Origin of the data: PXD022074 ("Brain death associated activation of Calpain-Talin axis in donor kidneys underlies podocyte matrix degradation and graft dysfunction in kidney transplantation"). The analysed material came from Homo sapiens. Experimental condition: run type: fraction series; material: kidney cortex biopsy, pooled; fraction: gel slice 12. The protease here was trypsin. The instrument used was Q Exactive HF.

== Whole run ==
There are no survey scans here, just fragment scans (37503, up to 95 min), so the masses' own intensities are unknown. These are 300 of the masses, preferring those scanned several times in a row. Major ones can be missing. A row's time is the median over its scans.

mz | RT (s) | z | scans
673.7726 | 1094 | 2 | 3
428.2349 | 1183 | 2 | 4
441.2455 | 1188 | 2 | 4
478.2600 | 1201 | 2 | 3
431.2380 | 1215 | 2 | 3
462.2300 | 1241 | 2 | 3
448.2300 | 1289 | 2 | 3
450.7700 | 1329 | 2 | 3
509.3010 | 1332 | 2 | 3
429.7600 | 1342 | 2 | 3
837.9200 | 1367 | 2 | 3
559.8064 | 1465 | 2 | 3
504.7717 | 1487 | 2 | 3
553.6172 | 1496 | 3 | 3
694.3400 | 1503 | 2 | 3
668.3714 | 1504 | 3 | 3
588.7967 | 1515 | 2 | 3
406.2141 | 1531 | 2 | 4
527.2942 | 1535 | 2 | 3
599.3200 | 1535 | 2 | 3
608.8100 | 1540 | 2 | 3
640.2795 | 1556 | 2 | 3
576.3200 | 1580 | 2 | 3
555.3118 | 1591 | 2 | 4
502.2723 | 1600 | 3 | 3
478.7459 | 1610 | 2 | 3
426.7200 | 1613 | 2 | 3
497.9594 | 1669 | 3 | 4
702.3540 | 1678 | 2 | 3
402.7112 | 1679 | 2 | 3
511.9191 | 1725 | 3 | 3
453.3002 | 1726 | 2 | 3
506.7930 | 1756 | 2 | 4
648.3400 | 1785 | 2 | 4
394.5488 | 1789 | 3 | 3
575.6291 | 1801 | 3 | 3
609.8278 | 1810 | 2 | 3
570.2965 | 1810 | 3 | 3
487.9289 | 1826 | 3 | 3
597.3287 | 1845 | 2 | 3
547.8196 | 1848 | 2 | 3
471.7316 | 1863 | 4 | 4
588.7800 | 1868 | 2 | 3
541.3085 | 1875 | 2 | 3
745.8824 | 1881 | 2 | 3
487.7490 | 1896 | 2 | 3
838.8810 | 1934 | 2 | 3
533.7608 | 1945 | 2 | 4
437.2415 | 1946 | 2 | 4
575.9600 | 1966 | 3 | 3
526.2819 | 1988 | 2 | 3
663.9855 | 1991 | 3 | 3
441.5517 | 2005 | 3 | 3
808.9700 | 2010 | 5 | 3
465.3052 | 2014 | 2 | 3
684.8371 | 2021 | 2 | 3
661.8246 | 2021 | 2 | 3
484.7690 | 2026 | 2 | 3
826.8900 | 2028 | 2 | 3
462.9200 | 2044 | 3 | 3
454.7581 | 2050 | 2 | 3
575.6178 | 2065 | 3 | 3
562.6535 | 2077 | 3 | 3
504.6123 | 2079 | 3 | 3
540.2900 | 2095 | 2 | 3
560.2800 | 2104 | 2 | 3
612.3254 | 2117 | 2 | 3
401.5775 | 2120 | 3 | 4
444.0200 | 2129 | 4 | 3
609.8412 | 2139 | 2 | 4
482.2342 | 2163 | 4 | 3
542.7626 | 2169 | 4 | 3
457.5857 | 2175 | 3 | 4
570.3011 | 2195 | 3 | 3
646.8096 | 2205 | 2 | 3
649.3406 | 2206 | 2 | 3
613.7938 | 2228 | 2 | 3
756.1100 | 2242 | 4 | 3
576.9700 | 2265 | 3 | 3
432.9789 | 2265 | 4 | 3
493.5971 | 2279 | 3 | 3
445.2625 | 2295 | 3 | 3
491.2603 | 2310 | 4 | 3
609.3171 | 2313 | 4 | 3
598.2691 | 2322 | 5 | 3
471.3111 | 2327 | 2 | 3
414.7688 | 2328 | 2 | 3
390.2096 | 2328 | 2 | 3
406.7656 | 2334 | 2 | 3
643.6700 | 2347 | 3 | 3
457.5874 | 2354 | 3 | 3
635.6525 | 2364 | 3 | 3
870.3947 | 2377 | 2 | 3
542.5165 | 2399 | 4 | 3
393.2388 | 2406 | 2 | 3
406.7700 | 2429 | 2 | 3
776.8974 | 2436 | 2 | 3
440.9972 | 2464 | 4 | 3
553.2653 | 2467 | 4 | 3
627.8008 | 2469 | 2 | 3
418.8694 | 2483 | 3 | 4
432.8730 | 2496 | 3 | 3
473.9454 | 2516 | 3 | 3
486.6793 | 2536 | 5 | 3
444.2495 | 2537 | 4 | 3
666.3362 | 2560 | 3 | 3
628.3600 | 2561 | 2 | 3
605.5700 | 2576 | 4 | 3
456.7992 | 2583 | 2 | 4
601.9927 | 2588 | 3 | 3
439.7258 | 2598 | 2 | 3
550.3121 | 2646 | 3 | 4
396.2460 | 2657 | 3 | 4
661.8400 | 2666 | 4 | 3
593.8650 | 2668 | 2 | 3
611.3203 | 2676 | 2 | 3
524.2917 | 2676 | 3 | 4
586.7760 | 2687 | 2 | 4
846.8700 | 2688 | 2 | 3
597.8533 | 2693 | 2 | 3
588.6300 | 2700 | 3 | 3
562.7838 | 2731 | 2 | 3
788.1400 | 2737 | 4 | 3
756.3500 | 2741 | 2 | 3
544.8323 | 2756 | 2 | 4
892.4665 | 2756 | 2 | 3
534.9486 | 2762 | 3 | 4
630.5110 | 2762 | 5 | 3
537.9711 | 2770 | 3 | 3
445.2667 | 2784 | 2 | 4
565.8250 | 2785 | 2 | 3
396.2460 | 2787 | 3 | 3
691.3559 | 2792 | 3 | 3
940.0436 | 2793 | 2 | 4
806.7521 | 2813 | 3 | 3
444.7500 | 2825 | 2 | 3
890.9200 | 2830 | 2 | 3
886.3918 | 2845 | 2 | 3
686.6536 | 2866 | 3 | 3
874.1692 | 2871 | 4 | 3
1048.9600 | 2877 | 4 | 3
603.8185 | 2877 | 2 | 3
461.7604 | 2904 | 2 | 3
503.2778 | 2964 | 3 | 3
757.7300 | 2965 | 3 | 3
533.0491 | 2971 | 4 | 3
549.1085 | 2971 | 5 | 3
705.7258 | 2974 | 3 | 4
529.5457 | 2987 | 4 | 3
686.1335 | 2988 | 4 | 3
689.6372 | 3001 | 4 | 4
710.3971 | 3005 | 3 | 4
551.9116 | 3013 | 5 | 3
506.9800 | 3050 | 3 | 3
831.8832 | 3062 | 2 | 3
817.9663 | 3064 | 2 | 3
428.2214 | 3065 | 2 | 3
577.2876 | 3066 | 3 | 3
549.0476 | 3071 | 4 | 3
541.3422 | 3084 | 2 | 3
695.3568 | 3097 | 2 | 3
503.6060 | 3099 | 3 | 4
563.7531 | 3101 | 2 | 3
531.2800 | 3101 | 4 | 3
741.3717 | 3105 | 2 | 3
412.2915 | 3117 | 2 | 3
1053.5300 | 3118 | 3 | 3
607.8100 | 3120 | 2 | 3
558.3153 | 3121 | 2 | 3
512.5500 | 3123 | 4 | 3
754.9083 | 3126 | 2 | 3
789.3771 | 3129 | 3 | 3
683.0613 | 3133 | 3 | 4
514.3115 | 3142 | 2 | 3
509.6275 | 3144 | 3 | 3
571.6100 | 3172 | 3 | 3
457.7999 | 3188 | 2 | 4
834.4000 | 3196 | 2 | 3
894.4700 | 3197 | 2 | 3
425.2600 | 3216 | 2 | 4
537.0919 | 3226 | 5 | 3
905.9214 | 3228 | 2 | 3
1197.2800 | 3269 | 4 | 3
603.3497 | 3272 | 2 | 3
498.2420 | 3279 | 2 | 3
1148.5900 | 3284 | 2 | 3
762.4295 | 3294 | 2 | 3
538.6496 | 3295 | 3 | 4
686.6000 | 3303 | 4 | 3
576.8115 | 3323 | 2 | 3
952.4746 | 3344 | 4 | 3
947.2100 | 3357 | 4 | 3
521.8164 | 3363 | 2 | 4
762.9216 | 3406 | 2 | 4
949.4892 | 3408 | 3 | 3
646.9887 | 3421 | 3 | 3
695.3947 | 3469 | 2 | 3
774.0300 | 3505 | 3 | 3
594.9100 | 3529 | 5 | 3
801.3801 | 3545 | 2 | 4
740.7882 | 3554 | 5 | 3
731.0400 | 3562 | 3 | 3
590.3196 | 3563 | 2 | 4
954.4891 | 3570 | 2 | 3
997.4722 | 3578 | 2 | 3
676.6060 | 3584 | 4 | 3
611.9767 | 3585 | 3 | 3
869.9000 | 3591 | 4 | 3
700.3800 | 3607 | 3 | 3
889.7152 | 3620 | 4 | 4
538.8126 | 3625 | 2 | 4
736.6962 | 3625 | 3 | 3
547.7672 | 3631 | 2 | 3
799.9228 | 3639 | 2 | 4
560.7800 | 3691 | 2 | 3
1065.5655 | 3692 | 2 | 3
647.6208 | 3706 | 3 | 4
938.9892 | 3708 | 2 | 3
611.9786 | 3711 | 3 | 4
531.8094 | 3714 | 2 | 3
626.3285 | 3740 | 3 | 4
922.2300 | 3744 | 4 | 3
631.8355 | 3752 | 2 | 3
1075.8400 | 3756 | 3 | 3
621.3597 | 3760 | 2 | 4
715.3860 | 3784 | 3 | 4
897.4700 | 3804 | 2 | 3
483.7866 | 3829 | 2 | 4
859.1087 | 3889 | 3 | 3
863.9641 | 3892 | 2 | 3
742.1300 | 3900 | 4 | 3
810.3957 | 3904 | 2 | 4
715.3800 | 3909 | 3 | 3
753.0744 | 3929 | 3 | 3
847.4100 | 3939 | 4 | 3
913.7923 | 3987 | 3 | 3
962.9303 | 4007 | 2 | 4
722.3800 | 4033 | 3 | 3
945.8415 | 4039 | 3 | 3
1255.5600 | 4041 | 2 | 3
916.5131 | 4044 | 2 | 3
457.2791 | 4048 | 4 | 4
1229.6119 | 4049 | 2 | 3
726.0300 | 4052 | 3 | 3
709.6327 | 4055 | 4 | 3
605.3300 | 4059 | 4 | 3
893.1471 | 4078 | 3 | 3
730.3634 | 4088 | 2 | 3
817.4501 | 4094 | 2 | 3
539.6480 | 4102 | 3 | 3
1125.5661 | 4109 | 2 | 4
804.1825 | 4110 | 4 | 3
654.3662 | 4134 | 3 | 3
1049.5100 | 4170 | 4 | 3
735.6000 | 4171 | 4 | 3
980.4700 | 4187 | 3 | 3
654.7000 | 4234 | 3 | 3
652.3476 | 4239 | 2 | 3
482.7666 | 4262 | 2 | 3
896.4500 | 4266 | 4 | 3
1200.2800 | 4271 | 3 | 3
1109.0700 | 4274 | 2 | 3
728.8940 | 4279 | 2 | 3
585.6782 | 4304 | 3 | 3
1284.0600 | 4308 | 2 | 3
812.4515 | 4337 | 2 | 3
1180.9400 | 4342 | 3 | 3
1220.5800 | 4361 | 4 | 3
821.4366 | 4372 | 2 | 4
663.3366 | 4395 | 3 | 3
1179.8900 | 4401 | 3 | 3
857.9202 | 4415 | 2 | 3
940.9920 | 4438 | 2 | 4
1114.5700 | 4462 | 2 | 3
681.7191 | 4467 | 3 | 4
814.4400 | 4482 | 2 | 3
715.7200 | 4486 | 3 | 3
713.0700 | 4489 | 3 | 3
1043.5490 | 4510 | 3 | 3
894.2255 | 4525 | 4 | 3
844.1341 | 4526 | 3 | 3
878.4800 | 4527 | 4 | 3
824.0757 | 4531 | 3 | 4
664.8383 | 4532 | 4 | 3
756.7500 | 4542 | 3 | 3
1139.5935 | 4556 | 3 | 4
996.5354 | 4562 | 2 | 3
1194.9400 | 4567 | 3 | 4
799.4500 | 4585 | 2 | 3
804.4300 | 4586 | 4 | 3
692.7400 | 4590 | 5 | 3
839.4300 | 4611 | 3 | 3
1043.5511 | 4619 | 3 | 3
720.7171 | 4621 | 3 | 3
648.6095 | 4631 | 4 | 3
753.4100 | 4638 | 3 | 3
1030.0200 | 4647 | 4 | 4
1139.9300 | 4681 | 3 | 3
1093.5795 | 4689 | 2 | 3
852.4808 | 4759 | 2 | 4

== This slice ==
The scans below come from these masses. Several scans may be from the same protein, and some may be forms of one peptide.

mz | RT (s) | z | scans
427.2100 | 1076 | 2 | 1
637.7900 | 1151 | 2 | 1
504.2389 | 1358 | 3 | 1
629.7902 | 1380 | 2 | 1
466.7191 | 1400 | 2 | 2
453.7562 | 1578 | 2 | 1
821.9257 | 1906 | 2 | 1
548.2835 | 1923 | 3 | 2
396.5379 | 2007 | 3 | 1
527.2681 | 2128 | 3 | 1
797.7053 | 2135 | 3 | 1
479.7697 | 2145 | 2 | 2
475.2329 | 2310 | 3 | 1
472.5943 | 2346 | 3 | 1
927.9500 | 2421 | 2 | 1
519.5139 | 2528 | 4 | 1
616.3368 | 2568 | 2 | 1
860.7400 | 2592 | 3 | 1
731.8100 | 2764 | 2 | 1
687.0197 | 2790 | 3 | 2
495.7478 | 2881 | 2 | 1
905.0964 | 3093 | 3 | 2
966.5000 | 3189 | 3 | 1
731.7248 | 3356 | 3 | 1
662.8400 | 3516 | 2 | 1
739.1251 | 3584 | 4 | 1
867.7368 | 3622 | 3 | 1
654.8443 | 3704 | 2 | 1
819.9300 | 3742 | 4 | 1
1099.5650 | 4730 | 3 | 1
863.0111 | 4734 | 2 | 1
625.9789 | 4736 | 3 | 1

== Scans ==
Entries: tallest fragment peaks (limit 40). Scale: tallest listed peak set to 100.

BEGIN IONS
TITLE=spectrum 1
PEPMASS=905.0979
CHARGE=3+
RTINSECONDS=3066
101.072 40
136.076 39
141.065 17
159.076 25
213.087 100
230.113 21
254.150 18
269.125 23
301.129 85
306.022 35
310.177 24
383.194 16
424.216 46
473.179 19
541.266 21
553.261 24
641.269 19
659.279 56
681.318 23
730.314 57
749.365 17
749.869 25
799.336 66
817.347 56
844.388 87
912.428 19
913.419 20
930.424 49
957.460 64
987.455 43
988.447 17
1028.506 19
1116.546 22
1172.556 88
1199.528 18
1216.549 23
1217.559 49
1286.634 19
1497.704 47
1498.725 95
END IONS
Peptide call: no reliable match

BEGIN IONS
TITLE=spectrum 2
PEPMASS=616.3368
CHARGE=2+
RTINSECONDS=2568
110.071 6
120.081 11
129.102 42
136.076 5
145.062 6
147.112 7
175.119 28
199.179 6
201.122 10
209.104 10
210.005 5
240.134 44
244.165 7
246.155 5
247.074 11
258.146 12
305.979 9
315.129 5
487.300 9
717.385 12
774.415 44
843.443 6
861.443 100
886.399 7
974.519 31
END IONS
Peptide call: GSILSGTELQAR
Estimated probability: 0.99
From: Dimethylaniline monooxygenase [N-oxide-forming] 4 (FMO4, P31512)
Annotation: {"y8": 861.44, "y7": 774.42, "b3-H2O": 240.13, "y9": 974.52, "y1": 175.12, "b3": 258.15, "y6": 717.39, "int. SI": 201.12, "y4": 487.30, "y8-H2O": 843.44, "b2": 145.06, "y2": 246.16}

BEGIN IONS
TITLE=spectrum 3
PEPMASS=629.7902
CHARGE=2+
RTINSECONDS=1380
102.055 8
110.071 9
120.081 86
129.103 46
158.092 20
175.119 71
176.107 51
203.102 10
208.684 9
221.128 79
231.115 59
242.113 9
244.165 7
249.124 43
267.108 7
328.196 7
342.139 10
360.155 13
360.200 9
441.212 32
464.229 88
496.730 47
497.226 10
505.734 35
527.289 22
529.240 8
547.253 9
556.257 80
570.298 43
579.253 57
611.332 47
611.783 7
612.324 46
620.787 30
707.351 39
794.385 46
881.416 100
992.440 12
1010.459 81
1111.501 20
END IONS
Peptide call: FTESSKDGMTR
Estimated probability: 0.99
From: Dimethylaniline monooxygenase [N-oxide-forming] 4 (FMO4, P31512)
Annotation: {"y8": 881.42, "y4": 464.23, "imm. F": 120.08, "y9": 1010.46, "y10²⁺": 556.26, "a2": 221.13, "y1": 175.12, "b2-H2O": 231.12, "y5": 579.25, "y9-H2O²⁺": 496.73, "y7": 794.39, "b2": 249.12, "y6": 707.35, "y9²⁺": 505.73, "y8²⁺": 441.21, "precursor-H2O²⁺": 620.79, "y1-NH3": 158.09, "y10": 1111.50, "b3-H2O": 360.16, "y9-H2O": 992.44, "y10-H2O²⁺": 547.25, "imm. E": 102.06}

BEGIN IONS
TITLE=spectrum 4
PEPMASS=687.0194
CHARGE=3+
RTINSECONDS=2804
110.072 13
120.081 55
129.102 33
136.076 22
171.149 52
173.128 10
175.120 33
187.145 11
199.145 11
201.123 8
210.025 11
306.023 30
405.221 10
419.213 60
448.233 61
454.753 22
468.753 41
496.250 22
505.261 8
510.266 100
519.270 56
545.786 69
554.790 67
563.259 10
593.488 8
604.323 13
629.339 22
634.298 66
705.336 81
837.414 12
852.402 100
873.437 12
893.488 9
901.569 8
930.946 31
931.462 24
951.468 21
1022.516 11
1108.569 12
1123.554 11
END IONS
Peptide call: VVDTRHEVTAVFAADAMAR
Estimated probability: 0.99
From: 2-hydroxyacyl-CoA lyase 2 (ILVBL, A1L0T0)
Annotation: {"b9-H2O²⁺": 510.27, "y8": 852.40, "y7": 705.34, "b10-H2O²⁺": 545.79, "b10²⁺": 554.79, "y6": 634.30, "y4": 448.23, "b7²⁺": 419.21, "b9²⁺": 519.27, "imm. F": 120.08, "a2": 171.15, "b8²⁺": 468.75, "y1": 175.12, "y17²⁺": 930.95, "y9": 951.47, "imm. H": 110.07, "b11²⁺": 604.32, "b7": 837.41, "b10": 1108.57, "y16²⁺": 873.44, "y10": 1022.52, "b2": 199.15, "y11": 1123.55, "y5": 563.26, "int. VT-CO": 173.13, "int. VT": 201.12}

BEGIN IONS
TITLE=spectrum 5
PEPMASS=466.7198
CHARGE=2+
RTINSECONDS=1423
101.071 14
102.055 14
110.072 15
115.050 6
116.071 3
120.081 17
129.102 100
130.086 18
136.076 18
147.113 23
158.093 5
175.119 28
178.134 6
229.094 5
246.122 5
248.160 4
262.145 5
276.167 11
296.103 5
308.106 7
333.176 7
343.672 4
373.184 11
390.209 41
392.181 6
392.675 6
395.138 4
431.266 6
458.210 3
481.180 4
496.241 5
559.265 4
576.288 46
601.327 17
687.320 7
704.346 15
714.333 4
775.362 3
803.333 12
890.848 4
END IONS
Peptide call: GGNQWNTR
Estimated probability: 0.99
From: Isoform 2 of Band 4.1-like protein 5 (EPB41L5, Q9HCM4-2)
Annotation: {"y4": 576.29, "y3": 390.21, "y1": 175.12, "y5": 704.35, "imm. Q": 101.07, "y3-NH3": 373.18, "y2": 276.17, "y5-NH3": 687.32, "b2": 115.05, "b3": 229.09, "y1-NH3": 158.09, "y5-H2O²⁺": 343.67, "y4-NH3": 559.27, "precursor-NH3²⁺": 458.21}

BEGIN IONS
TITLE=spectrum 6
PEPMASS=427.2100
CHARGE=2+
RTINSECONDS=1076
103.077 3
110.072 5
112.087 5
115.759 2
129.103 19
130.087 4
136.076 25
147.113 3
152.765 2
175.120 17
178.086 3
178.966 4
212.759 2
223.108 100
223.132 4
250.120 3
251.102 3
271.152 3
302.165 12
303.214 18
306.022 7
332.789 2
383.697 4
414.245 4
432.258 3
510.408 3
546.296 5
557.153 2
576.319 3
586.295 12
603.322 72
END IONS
Peptide call: SYGNEKR
Estimated probability: 0.99
From: Recombining binding protein suppressor of hairless (RBPJ, Q06330) (or a close relative)
Annotation: {"a2": 223.11, "y5": 603.32, "imm. Y": 136.08, "y2": 303.21, "y1": 175.12, "y5-NH3": 586.30, "y5²⁺": 302.17, "y4": 546.30, "imm. R-NH3": 112.09, "y3-H2O": 414.25, "y6²⁺": 383.70, "y3": 432.26, "b2": 251.10}

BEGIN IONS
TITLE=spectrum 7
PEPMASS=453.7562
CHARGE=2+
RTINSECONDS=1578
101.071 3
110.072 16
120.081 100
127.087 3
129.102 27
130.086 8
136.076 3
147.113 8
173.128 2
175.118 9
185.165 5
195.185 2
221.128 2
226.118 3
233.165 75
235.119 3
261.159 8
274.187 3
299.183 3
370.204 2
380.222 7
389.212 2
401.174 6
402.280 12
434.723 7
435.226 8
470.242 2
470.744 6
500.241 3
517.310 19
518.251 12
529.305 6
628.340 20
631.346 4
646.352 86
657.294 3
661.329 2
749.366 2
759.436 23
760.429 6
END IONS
Peptide call: FIEDRVK
Estimated probability: 0.90
Annotation: {"imm. F": 120.08, "y5": 646.35, "a2": 233.17, "y1-H2O": 129.10, "y6": 759.44, "y5-H2O": 628.34, "y4": 517.31, "y3": 402.28, "y1-NH3": 130.09, "y1": 147.11, "b2": 261.16, "y6²⁺": 380.22, "b5": 661.33}

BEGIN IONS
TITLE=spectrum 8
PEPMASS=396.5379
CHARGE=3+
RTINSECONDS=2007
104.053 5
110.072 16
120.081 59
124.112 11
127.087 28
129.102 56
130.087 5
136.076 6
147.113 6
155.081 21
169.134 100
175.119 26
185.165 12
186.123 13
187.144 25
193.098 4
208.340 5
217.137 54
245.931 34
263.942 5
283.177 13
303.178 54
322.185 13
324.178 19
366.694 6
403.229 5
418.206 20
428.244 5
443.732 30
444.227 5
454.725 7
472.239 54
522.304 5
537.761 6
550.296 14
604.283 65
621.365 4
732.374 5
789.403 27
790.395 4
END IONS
Peptide call: LMGPGKWDGAR
Estimated probability: 0.99
From: Dimethylaniline monooxygenase [N-oxide-forming] 4 (FMO4, P31512) (or a close relative)
Annotation: {"y5": 604.28, "y3": 303.18, "y9²⁺": 472.24, "a2": 217.14, "y8²⁺": 443.73, "int. GP-CO": 127.09, "y7": 789.40, "y1": 175.12, "int. GP": 155.08, "y4": 418.21, "int. PGK": 283.18, "int. GK": 186.12, "y6²⁺": 366.69, "y10²⁺": 537.76, "imm. M": 104.05, "y6": 732.37}

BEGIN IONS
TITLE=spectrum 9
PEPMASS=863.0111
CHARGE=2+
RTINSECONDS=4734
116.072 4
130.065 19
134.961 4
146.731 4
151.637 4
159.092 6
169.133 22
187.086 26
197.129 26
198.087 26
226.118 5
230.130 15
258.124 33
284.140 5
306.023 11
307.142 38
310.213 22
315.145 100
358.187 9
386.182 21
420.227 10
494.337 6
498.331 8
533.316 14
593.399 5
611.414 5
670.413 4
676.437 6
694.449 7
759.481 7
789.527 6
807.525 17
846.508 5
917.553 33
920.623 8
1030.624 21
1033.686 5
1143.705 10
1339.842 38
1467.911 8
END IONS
Peptide call: AWGAPVLLASLLLIC[Carbamidomethyl]K
Estimated probability: 0.99
From: Dimethylaniline monooxygenase [N-oxide-forming] 4 (FMO4, P31512)
Annotation: {"b3": 315.15, "y12": 1339.84, "y2": 307.14, "b2": 258.12, "y8": 917.55, "int. PV": 197.13, "int. PVL": 310.21, "int. PV-CO": 169.13, "b4": 386.18, "y9": 1030.62, "a2": 230.13, "y4": 533.32, "y10": 1143.71, "y3": 420.23, "a4": 358.19, "y14": 1467.91, "y6": 759.48, "imm. W": 159.09, "int. PVLLA": 494.34, "int. GAP": 226.12, "y7": 846.51, "y12²⁺": 670.41}

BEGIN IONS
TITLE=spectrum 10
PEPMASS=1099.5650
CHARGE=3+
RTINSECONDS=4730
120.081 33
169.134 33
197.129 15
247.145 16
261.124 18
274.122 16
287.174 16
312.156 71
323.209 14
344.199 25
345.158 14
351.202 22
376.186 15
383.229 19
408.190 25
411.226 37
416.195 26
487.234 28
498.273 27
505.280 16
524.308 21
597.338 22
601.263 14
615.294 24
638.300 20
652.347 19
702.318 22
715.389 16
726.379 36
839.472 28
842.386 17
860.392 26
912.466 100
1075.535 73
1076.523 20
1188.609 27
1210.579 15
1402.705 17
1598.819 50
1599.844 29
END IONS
Peptide call: AAMAAAQSGTPGPVFVELPVDVLYPYFMVQK
Estimated probability: 0.99
From: 2-hydroxyacyl-CoA lyase 2 (ILVBL, A1L0T0)
Annotation: {"y7": 912.47, "y8": 1075.54, "int. PVD": 312.16, "y13": 1598.82, "int. PVDV": 411.23, "imm. F": 120.08, "int. PV-CO": 169.13, "b6": 487.23, "int. PGPVF": 498.27, "y9": 1188.61, "b5": 416.20, "b10": 860.39, "int. PVF": 344.20, "int. PYF": 408.19, "b7": 615.29, "int. PGPV": 351.20, "b8": 702.32, "int. PGPVFV": 597.34, "int. PVDVL": 524.31, "int. PYFMV": 638.30, "y5": 652.35, "int. YP": 261.12, "b10-H2O": 842.39, "y11": 1402.71, "y4": 505.28, "b3": 274.12, "int. VF": 247.15, "int. FVE": 376.19, "b14": 1210.58, "int. PV": 197.13, "b4": 345.16}

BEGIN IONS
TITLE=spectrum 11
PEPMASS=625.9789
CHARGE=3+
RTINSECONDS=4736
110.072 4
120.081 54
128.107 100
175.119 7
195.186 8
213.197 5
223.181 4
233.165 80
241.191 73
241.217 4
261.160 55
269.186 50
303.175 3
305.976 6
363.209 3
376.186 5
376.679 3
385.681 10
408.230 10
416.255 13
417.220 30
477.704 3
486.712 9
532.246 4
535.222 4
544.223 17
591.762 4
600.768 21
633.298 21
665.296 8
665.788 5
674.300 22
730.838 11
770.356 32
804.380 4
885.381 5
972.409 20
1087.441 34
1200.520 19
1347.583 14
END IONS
Peptide call: NEVQSLNQEM[Oxidation]ASLLQR
Estimated probability: 0.90
From: Golgin subfamily A member 5 (GOLGA5, Q8TBA6)
Annotation: {"b12": 1347.58, "y3": 416.26, "y1": 175.12, "y2": 303.18}

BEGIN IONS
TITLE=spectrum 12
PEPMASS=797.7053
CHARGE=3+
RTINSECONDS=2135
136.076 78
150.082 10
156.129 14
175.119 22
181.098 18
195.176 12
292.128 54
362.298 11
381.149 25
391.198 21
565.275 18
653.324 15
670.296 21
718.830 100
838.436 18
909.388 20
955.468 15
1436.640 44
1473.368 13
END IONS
Peptide call: YQVAIHQDPPDEC[Carbamidomethyl]GKTEFTR
Estimated probability: 0.90
From: Isoform ATE1-2 of Arginyl-tRNA--protein transferase 1 (ATE1, O95260-2)
Annotation: {"y12²⁺": 718.83, "imm. Y": 136.08, "b2": 292.13, "y12": 1436.64, "int. HQD": 381.15, "y1": 175.12, "b3": 391.20, "y11²⁺": 670.30, "y7": 838.44, "y5": 653.32, "b8": 955.47}

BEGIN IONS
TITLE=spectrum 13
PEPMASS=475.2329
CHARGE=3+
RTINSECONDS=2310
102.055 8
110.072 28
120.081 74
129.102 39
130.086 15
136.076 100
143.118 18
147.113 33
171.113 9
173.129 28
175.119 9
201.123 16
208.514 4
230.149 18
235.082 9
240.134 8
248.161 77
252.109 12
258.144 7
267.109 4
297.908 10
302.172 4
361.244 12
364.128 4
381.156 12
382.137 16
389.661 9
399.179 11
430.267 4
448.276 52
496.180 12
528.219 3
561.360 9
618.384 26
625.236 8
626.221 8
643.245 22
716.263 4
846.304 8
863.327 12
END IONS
Peptide call: FNHEDYGLSITK
Estimated probability: 0.99
From: Dimethylaniline monooxygenase [N-oxide-forming] 4 (FMO4, P31512)
Annotation: {"imm. Y": 136.08, "y2": 248.16, "imm. F": 120.08, "y4": 448.28, "y1-H2O": 129.10, "y1": 147.11, "imm. H": 110.07, "int. LS-CO": 173.13, "y6": 618.38, "b5": 643.25, "int. GL-CO": 143.12, "y2-H2O": 230.15, "int. LS": 201.12, "int. HED": 382.14, "y1-NH3": 130.09, "int. NHED": 496.18, "y3": 361.24, "int. NH": 252.11, "b7": 863.33, "b3": 399.18, "y5": 561.36, "int. GL": 171.11, "int. GLS-H2O": 240.13, "imm. E": 102.06, "b7-NH3": 846.30, "b5-H2O": 625.24, "b5-NH3": 626.22, "int. GLS": 258.14, "int. HE": 267.11, "int. SIT": 302.17, "int. HED-H2O": 364.13, "y4-H2O": 430.27, "b4": 528.22}

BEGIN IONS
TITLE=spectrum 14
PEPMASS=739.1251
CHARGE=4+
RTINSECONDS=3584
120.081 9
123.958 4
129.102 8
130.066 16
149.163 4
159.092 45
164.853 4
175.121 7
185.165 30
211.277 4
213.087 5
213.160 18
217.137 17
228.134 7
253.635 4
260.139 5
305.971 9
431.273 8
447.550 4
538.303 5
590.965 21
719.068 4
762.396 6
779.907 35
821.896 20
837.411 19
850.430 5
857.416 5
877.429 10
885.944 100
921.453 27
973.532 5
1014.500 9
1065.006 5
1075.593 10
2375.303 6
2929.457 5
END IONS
Peptide call: LVEGLQGQTWAPDWVEELREADRQK
Estimated probability: 0.90
From: 2-hydroxyacyl-CoA lyase 2 (ILVBL, A1L0T0)
Annotation: {"y14²⁺": 885.94, "imm. W": 159.09, "y12²⁺": 779.91, "a2": 185.17, "y14³⁺": 590.97, "y13²⁺": 837.41, "b2": 213.16, "y14-NH3²⁺": 877.43, "y16²⁺": 1014.50, "y1-H2O": 129.10, "y3": 431.27, "int. PD": 213.09}

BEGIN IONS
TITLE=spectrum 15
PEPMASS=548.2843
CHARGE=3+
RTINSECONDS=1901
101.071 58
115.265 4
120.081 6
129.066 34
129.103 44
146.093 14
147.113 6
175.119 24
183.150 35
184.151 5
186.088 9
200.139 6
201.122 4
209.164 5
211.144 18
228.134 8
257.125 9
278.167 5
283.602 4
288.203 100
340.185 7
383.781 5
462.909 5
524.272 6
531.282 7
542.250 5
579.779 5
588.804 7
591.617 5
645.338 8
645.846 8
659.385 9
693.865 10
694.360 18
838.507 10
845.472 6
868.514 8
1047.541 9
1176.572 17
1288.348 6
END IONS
Peptide call: AGQPLESDSVKQDIR
Estimated probability: 0.99
From: TBC1 domain family member 24 (TBC1D24, Q9ULP9)
Annotation: {"y2": 288.20, "a2": 101.07, "int. PL-CO": 183.15, "b2": 129.07, "y1": 175.12, "int. PL": 211.14, "y10": 1176.57, "y12²⁺": 693.87, "y9": 1047.54, "int. GQ": 186.09, "y5": 659.39, "b3": 257.13, "y11²⁺": 645.34, "int. PLE": 340.19, "y10²⁺": 588.80, "y4": 531.28, "y7": 845.47, "y9²⁺": 524.27, "int. PL-CO 13C": 184.15, "y12³⁺": 462.91}

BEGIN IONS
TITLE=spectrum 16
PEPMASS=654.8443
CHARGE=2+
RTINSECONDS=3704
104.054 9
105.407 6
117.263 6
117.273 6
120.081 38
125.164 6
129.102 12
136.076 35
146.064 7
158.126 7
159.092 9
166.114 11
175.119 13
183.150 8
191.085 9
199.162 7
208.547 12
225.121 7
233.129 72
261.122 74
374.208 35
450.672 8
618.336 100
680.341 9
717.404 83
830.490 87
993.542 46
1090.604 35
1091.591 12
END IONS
Peptide call: MSPYLVSLWRG
Estimated probability: 0.99
From: Dimethylaniline monooxygenase [N-oxide-forming] 4 (FMO4, P31512)
Annotation: {"y5": 618.34, "y7": 830.49, "y6": 717.40, "int. PY": 261.12, "int. PY-CO": 233.13, "y9": 1090.60, "imm. Y": 136.08, "int. PYL": 374.21, "imm. W": 159.09, "a2": 191.09, "imm. M": 104.05}

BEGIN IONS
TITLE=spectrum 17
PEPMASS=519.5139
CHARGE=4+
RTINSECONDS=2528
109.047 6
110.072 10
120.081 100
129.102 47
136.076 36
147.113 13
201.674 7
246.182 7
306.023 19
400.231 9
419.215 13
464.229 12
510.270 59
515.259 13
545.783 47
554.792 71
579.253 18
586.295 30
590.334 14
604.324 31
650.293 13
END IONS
Compared with scan 4, this peptide measures about 15.99 Da heavier. Shared peaks include scan 4's b7²⁺, b10²⁺ and b11²⁺. Shifted by that mass: scan 4's y4 to 464.23, y5 to 579.25, y6 to 650.29.
Peptide call: VVDTRHEVTAVFAADAM[Oxidation]AR
Estimated probability: 0.90
From: 2-hydroxyacyl-CoA lyase 2 (ILVBL, A1L0T0)
Annotation: {"imm. F": 120.08, "b10²⁺": 554.79, "b9-H2O²⁺": 510.27, "b10-H2O²⁺": 545.78, "b11²⁺": 604.32, "y6-CH4SO": 586.30, "y5": 579.25, "b7²⁺": 419.22, "precursor-NH3⁴⁺": 515.26, "y6": 650.29, "y4": 464.23, "imm. H": 110.07, "y4-CH4SO": 400.23}

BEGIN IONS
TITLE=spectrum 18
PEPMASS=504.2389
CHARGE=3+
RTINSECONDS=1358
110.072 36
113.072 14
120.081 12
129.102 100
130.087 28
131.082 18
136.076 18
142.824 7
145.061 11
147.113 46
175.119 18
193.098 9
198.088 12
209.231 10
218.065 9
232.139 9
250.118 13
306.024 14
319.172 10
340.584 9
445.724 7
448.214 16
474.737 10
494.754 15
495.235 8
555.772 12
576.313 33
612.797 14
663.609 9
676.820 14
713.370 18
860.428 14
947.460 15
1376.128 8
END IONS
Peptide call: ASGANYSFHKESGR
Estimated probability: 0.99
From: Drebrin-like protein (DBNL, Q9UJU6)
Annotation: {"imm. H": 110.07, "y5": 576.31, "imm. Y": 136.08, "y6": 713.37, "y1": 175.12, "a2": 131.08, "y4": 448.21, "y8": 947.46, "y10²⁺": 612.80, "y12²⁺": 676.82, "y7": 860.43, "imm. F": 120.08, "y9²⁺": 555.77, "b3-H2O": 198.09, "int. SG": 145.06, "y3": 319.17, "y2": 232.14}

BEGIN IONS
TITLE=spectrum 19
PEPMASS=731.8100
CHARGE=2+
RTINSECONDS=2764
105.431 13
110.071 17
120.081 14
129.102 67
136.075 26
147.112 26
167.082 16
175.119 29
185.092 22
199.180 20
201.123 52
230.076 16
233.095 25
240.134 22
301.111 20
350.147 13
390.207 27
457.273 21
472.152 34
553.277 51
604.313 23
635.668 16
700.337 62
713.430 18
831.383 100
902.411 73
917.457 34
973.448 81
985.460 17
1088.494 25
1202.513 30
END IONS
Peptide call: EMNDAAMFYTNR
Estimated probability: 0.99
From: Adenylyl cyclase-associated protein 1 (CAP1, Q01518)
Annotation: {"y6": 831.38, "y8": 973.45, "y7": 902.41, "y5": 700.34, "y4": 553.28, "b4-H2O": 472.15, "y10": 1202.51, "y1": 175.12, "y3": 390.21, "imm. Y": 136.08, "a2": 233.10, "y9": 1088.49, "int. NDA": 301.11, "int. ND": 230.08, "imm. F": 120.08}

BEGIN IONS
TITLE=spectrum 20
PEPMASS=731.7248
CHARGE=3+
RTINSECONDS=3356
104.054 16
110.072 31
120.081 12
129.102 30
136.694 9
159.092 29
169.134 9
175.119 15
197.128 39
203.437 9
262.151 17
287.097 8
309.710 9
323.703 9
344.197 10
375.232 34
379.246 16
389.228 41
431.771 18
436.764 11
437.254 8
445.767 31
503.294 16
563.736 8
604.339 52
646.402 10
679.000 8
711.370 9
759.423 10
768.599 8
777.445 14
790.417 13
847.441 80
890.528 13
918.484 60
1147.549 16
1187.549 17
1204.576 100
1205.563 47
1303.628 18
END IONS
Peptide call: HKIPVMALVGNDAGWTQISR
Estimated probability: 0.98
From: 2-hydroxyacyl-CoA lyase 2 (ILVBL, A1L0T0)
Annotation: {"y11": 1204.58, "y7": 847.44, "y8": 918.48, "y5": 604.34, "b7²⁺": 389.23, "int. PV": 197.13, "y3": 375.23, "imm. H": 110.07, "b8²⁺": 445.77, "imm. W": 159.09, "y12": 1303.63, "y2": 262.15, "y11-NH3": 1187.55, "y4": 503.29, "y10": 1147.55, "b3": 379.25, "imm. M": 104.05, "y1": 175.12, "b7": 777.45, "b8": 890.53, "y6": 790.42, "b8-H2O²⁺": 436.76, "b7-H2O": 759.42, "int. PV-CO": 169.13, "b8-NH3²⁺": 437.25, "int. GND": 287.10}

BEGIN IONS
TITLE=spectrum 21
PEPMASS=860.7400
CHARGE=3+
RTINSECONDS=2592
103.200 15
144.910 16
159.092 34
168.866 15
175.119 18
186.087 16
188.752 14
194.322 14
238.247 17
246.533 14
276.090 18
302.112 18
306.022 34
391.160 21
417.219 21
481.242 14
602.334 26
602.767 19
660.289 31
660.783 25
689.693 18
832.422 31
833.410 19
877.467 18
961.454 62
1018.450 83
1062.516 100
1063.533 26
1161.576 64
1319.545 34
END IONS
Peptide call: RPDFSETGQWDVVTETEGKQNR via the M+1 peak
Estimated probability: 0.90
From: Dimethylaniline monooxygenase [N-oxide-forming] 4 (FMO4, P31512)
Annotation: {"y9": 1062.52, "b9": 1018.45, "y10": 1161.58, "y8": 961.45, "b11": 1319.55, "imm. W": 159.09, "b11²⁺": 660.29, "y7": 832.42, "y5": 602.33, "y3": 417.22, "b10²⁺": 602.77, "int. WD": 302.11, "y1": 175.12, "int. GQ": 186.09, "y8²⁺": 481.24}

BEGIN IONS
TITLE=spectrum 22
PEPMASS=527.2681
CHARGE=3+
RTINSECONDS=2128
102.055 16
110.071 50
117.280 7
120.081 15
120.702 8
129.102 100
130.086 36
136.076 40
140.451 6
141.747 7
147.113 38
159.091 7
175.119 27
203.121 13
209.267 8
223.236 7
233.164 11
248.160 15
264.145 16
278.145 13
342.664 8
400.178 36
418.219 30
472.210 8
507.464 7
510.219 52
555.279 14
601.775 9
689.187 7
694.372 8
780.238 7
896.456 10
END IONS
Relative to scan 13, this peptide measures about 156.11 Da heavier. The peaks in common include that scan's y1 and y2. Moved by the same mass: scan 13's b3 to 555.28 (b4 here).
Peptide call: RFNHEDYGLSITK
Estimated probability: 0.99
From: Dimethylaniline monooxygenase [N-oxide-forming] 4 (FMO4, P31512)
Annotation: {"y1-H2O": 129.10, "b8²⁺": 510.22, "imm. H": 110.07, "imm. Y": 136.08, "y1": 147.11, "b6²⁺": 400.18, "y1-NH3": 130.09, "b3": 418.22, "imm. E": 102.06, "y2": 248.16, "imm. F": 120.08, "b4": 555.28, "b4²⁺": 278.15, "b5²⁺": 342.66}

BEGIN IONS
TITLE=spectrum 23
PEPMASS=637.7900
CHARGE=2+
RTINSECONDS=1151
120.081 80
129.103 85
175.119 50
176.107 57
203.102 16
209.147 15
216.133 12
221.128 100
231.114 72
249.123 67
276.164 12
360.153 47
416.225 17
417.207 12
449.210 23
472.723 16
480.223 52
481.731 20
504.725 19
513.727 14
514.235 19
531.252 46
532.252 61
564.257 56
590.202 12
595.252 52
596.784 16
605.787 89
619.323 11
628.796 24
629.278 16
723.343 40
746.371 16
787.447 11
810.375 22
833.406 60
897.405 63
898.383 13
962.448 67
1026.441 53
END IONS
Against scan 3, this peptide measures about 16.00 Da heavier. Recurring here: scan 3's b2 and y1. Shifted by that mass: that scan's y4 to 480.22, y5 to 595.25, y6 to 723.34, y7 to 810.38, y8 to 897.41.
Peptide call: FTESSKDGM[Oxidation]TR
Estimated probability: 0.99
From: Dimethylaniline monooxygenase [N-oxide-forming] 4 (FMO4, P31512)
Annotation: {"a2": 221.13, "precursor-CH4SO²⁺": 605.79, "imm. F": 120.08, "b2-H2O": 231.11, "b2": 249.12, "y9-CH4SO": 962.45, "y8": 897.41, "y10-CH4SO²⁺": 532.25, "y8-CH4SO": 833.41, "y10²⁺": 564.26, "y9": 1026.44, "y5": 595.25, "y4": 480.22, "y1": 175.12, "b3-H2O": 360.15, "y5-CH4SO": 531.25, "y6": 723.34, "y8²⁺": 449.21, "y7": 810.38, "y9-CH4SO²⁺": 481.73, "y9-H2O²⁺": 504.73, "y4-CH4SO": 416.23, "precursor-NH3²⁺": 629.28, "y9²⁺": 513.73, "y8-CH4SO²⁺": 417.21, "y2": 276.16, "int. SK": 216.13}

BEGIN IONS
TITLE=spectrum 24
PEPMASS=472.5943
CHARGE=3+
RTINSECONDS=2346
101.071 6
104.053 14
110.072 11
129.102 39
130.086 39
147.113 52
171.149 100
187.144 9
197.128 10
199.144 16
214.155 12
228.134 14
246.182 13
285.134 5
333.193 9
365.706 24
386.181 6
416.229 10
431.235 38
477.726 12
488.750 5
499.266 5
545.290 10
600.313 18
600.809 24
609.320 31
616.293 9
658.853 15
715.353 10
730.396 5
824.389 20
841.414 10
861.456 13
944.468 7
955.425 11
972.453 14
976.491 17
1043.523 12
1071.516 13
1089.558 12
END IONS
Peptide call: VVQLDVRDNMVK
Estimated probability: 0.99
From: Apoptosis-inducing factor 1, mitochondrial (AIFM1, O95831)
Annotation: {"a2": 171.15, "y1": 147.11, "y1-NH3": 130.09, "y1-H2O": 129.10, "y7²⁺": 431.24, "y10²⁺": 609.32, "y10-NH3²⁺": 600.81, "y10-H2O²⁺": 600.31, "y8": 976.49, "b2": 199.14, "y11²⁺": 658.85, "int. VQ": 228.13, "imm. M": 104.05, "y7": 861.46, "y2": 246.18, "y9²⁺": 545.29, "imm. Q": 101.07, "int. RDN": 386.18, "y8²⁺": 488.75}

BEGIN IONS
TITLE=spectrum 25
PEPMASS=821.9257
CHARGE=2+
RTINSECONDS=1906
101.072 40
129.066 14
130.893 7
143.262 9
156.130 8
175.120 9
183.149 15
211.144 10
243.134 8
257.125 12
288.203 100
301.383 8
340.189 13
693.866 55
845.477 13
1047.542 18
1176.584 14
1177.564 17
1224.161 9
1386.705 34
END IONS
The same neutral mass as scan 15, in a different charge state and at about the same time. Recurring here: scan 15's b2, b3, y1, y2, y7, y9, y10 and y12²⁺.
Peptide call: AGQPLESDSVKQDIR
Estimated probability: 0.99
From: TBC1 domain family member 24 (TBC1D24, Q9ULP9)
Annotation: {"y2": 288.20, "y12²⁺": 693.87, "a2": 101.07, "y12": 1386.71, "y9": 1047.54, "int. PL-CO": 183.15, "b2": 129.07, "y10": 1176.58, "int. PLE": 340.19, "y7": 845.48, "b3": 257.13, "int. PL": 211.14, "y1": 175.12, "int. LE": 243.13}

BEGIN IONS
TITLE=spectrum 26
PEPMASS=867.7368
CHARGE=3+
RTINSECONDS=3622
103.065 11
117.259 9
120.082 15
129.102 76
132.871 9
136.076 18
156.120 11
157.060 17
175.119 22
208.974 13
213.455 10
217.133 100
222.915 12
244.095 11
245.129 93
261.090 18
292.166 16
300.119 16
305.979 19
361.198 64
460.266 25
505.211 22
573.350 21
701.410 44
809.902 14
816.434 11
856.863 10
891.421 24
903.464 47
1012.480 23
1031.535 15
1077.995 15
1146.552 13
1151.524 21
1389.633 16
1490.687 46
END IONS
Peptide call: SDPFMEIYKTNEDQSDQLVWR
Estimated probability: 0.99
From: Copine-6 (CPNE6, O95741)
Annotation: {"int. PF-CO": 217.13, "int. PF": 245.13, "y2": 361.20, "y7": 903.46, "y12": 1490.69, "y5": 701.41, "y3": 460.27, "y14²⁺": 891.42, "y16²⁺": 1012.48, "y1": 175.12, "int. PFME": 505.21, "y4": 573.35, "y18²⁺": 1151.52, "int. ME": 261.09, "imm. Y": 136.08, "b3": 300.12, "y11": 1389.63, "int. YK": 292.17, "y17²⁺": 1078.00, "y8": 1031.54, "imm. F": 120.08, "y13²⁺": 809.90, "y9": 1146.55, "y6": 816.43}

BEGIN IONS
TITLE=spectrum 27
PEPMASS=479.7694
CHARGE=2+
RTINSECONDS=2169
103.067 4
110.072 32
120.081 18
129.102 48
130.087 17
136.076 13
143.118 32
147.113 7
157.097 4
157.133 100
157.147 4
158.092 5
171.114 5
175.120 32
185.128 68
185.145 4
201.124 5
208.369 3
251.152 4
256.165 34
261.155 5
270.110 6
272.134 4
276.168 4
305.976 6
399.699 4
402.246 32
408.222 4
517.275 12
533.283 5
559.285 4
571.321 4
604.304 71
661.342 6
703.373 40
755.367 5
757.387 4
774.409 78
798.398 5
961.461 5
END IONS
Peptide call: ALAVSDLNR
Estimated probability: 0.99
From: Pyruvate carboxylase, mitochondrial (PC, P11498)
Annotation: {"a2": 157.13, "y7": 774.41, "y5": 604.30, "b2": 185.13, "y6": 703.37, "b3": 256.17, "y3": 402.25, "y1": 175.12, "int. AV-CO": 143.12, "y4": 517.28, "int. AV": 171.11, "y1-NH3": 158.09, "y2-NH3": 272.13, "y7-NH3": 757.39}

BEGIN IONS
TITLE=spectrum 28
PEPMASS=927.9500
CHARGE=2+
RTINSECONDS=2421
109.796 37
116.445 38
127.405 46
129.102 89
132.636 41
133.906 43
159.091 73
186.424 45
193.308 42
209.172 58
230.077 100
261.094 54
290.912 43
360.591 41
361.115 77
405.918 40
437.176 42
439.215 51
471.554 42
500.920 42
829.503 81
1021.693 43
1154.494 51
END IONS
Peptide call: DNMVKLNDGSQITYEK
Estimated probability: 0.30
From: Apoptosis-inducing factor 1, mitochondrial (AIFM1, O95831), if the peptide is right
Annotation: {"b2": 230.08, "y1-H2O": 129.10, "b3": 361.12, "y3": 439.22}

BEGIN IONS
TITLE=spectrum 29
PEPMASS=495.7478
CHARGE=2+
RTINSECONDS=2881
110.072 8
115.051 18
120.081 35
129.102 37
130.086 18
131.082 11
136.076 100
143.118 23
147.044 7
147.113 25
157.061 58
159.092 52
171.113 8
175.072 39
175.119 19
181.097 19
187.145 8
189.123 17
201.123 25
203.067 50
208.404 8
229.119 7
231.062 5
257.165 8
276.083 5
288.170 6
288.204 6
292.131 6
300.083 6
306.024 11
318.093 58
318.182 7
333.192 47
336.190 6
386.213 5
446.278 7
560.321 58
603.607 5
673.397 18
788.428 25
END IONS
Peptide call: SDDIGGLWK
Estimated probability: 0.99
From: Dimethylaniline monooxygenase [N-oxide-forming] 4 (FMO4, P31512)
Annotation: {"y5": 560.32, "b3": 318.09, "imm. W": 159.09, "b2": 203.07, "y2": 333.19, "a2": 175.07, "y1-H2O": 129.10, "y7": 788.43, "y1": 147.11, "int. DI-CO": 201.12, "int. IG-CO": 143.12, "int. GG": 115.05, "y1-NH3": 130.09, "y6": 673.40, "int. IG": 171.11, "int. DI": 229.12, "y3": 446.28, "b3-H2O": 300.08, "int. DD": 231.06, "y7-NH3²⁺": 386.21}

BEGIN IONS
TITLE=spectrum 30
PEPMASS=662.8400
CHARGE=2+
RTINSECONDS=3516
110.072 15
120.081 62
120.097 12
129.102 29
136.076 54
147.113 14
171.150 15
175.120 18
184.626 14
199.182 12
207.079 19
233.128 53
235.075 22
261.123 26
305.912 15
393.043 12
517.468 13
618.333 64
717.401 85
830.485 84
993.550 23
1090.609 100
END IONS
Compared with scan 16, the neutral mass is about 15.99 Da heavier. The peaks in common include scan 16's y5, y6, y7 and y9.
Peptide call: M[Oxidation]SPYLVSLWRG
Estimated probability: 0.99
From: Dimethylaniline monooxygenase [N-oxide-forming] 4 (FMO4, P31512)
Annotation: {"y9": 1090.61, "y6": 717.40, "y7": 830.49, "y5": 618.33, "imm. Y": 136.08, "int. PY-CO": 233.13, "int. PY": 261.12, "y8": 993.55, "b2": 235.08, "a2": 207.08}

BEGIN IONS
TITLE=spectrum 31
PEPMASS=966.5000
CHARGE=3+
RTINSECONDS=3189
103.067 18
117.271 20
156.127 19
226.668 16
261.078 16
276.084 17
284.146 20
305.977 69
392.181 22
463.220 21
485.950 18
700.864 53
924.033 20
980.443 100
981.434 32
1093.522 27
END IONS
Peptide call: EVYALLYSDKKDAPPLLPSDTGQGYR via the M+1 peak
Estimated probability: 0.60
From: DNA methyltransferase 1-associated protein 1 (DMAP1, Q9NPF5), if the peptide is right
Annotation: {"y9": 980.44, "y13²⁺": 700.86, "y10": 1093.52, "b3": 392.18, "b4": 463.22}

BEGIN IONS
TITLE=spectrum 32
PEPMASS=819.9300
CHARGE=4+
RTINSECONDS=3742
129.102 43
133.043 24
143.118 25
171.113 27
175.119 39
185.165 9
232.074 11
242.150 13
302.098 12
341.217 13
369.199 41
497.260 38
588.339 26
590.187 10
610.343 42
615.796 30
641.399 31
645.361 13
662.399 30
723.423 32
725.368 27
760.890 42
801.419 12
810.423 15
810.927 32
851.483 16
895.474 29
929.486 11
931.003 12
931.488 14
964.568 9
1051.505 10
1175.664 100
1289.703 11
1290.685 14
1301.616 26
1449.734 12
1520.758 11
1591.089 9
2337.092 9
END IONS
Peptide call: none found
Some peaks fit a peptide that may have been co-isolated: KLVNSVAGC[Carbamidomethyl]ADDALAGLVAC[Carbamidomethyl]NPNLQLLQGHR (4+, m/z 819.43): y1 175.12, y3 369.20, y4 497.26, y5 610.34, b6 641.40, y6 723.42, y7 851.48, b9 929.49, y8 964.57, y10 1175.66, y11 1289.70, b13 1301.62, y12 1449.73

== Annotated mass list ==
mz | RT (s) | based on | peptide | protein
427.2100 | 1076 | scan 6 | SYGNEKR | RBPJ (or a close relative)
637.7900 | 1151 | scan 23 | FTESSKDGM[Oxidation]TR | FMO4
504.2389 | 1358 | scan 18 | ASGANYSFHKESGR | DBNL
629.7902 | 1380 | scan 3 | FTESSKDGMTR | FMO4
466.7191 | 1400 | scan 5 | GGNQWNTR | EPB41L5
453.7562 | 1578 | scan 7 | FIEDRVK | -
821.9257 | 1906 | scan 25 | AGQPLESDSVKQDIR | TBC1D24
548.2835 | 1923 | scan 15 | AGQPLESDSVKQDIR | TBC1D24
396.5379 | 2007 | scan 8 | LMGPGKWDGAR | FMO4 (or a close relative)
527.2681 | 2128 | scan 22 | RFNHEDYGLSITK | FMO4
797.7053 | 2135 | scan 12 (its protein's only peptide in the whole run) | YQVAIHQDPPDEC[Carbamidomethyl]GKTEFTR | ATE1 (rests on one peptide)
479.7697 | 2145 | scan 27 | ALAVSDLNR | PC
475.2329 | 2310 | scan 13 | FNHEDYGLSITK | FMO4
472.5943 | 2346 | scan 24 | VVQLDVRDNMVK | AIFM1
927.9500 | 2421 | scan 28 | DNMVKLNDGSQITYEK (only a guess) | AIFM1, if the peptide is right
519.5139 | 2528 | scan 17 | VVDTRHEVTAVFAADAM[Oxidation]AR | ILVBL
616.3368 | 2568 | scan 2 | GSILSGTELQAR | FMO4
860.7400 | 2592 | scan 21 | RPDFSETGQWDVVTETEGKQNR via the M+1 peak | FMO4
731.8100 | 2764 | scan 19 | EMNDAAMFYTNR | CAP1
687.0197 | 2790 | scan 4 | VVDTRHEVTAVFAADAMAR | ILVBL
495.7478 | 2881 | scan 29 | SDDIGGLWK | FMO4
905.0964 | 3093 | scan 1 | unknown | -
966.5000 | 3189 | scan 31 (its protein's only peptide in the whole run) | EVYALLYSDKKDAPPLLPSDTGQGYR via the M+1 peak (uncertain) | DMAP1, if the peptide is right (rests on one peptide)
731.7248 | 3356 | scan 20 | HKIPVMALVGNDAGWTQISR | ILVBL
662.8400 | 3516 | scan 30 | M[Oxidation]SPYLVSLWRG | FMO4
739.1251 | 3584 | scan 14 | LVEGLQGQTWAPDWVEELREADRQK | ILVBL
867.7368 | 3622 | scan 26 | SDPFMEIYKTNEDQSDQLVWR | CPNE6
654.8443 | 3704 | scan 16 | MSPYLVSLWRG | FMO4
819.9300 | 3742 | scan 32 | unknown | -
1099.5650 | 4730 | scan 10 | AAMAAAQSGTPGPVFVELPVDVLYPYFMVQK | ILVBL
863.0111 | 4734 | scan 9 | AWGAPVLLASLLLIC[Carbamidomethyl]K | FMO4
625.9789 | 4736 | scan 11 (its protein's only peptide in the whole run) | NEVQSLNQEM[Oxidation]ASLLQR | GOLGA5 (rests on one peptide)

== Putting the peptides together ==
- Scans 2, 3, 8, 9, 13, 16, 21, 22, 23, 29 and 30: 9 peptides of Dimethylaniline monooxygenase [N-oxide-forming] 4 (FMO4, P31512). These scans cover residues 34-53, 116-137, 263-275, 375-386, 473-483, 517-532 and 548-558 of its 558 residues. 1 of the peptides could also come from a close relative.
- Scans 4, 10, 14, 17 and 20: 4 peptides of 2-hydroxyacyl-CoA lyase 2 (ILVBL, A1L0T0). These scans cover residues 92-110, 191-221, 405-429 and 537-556 of its 632 residues.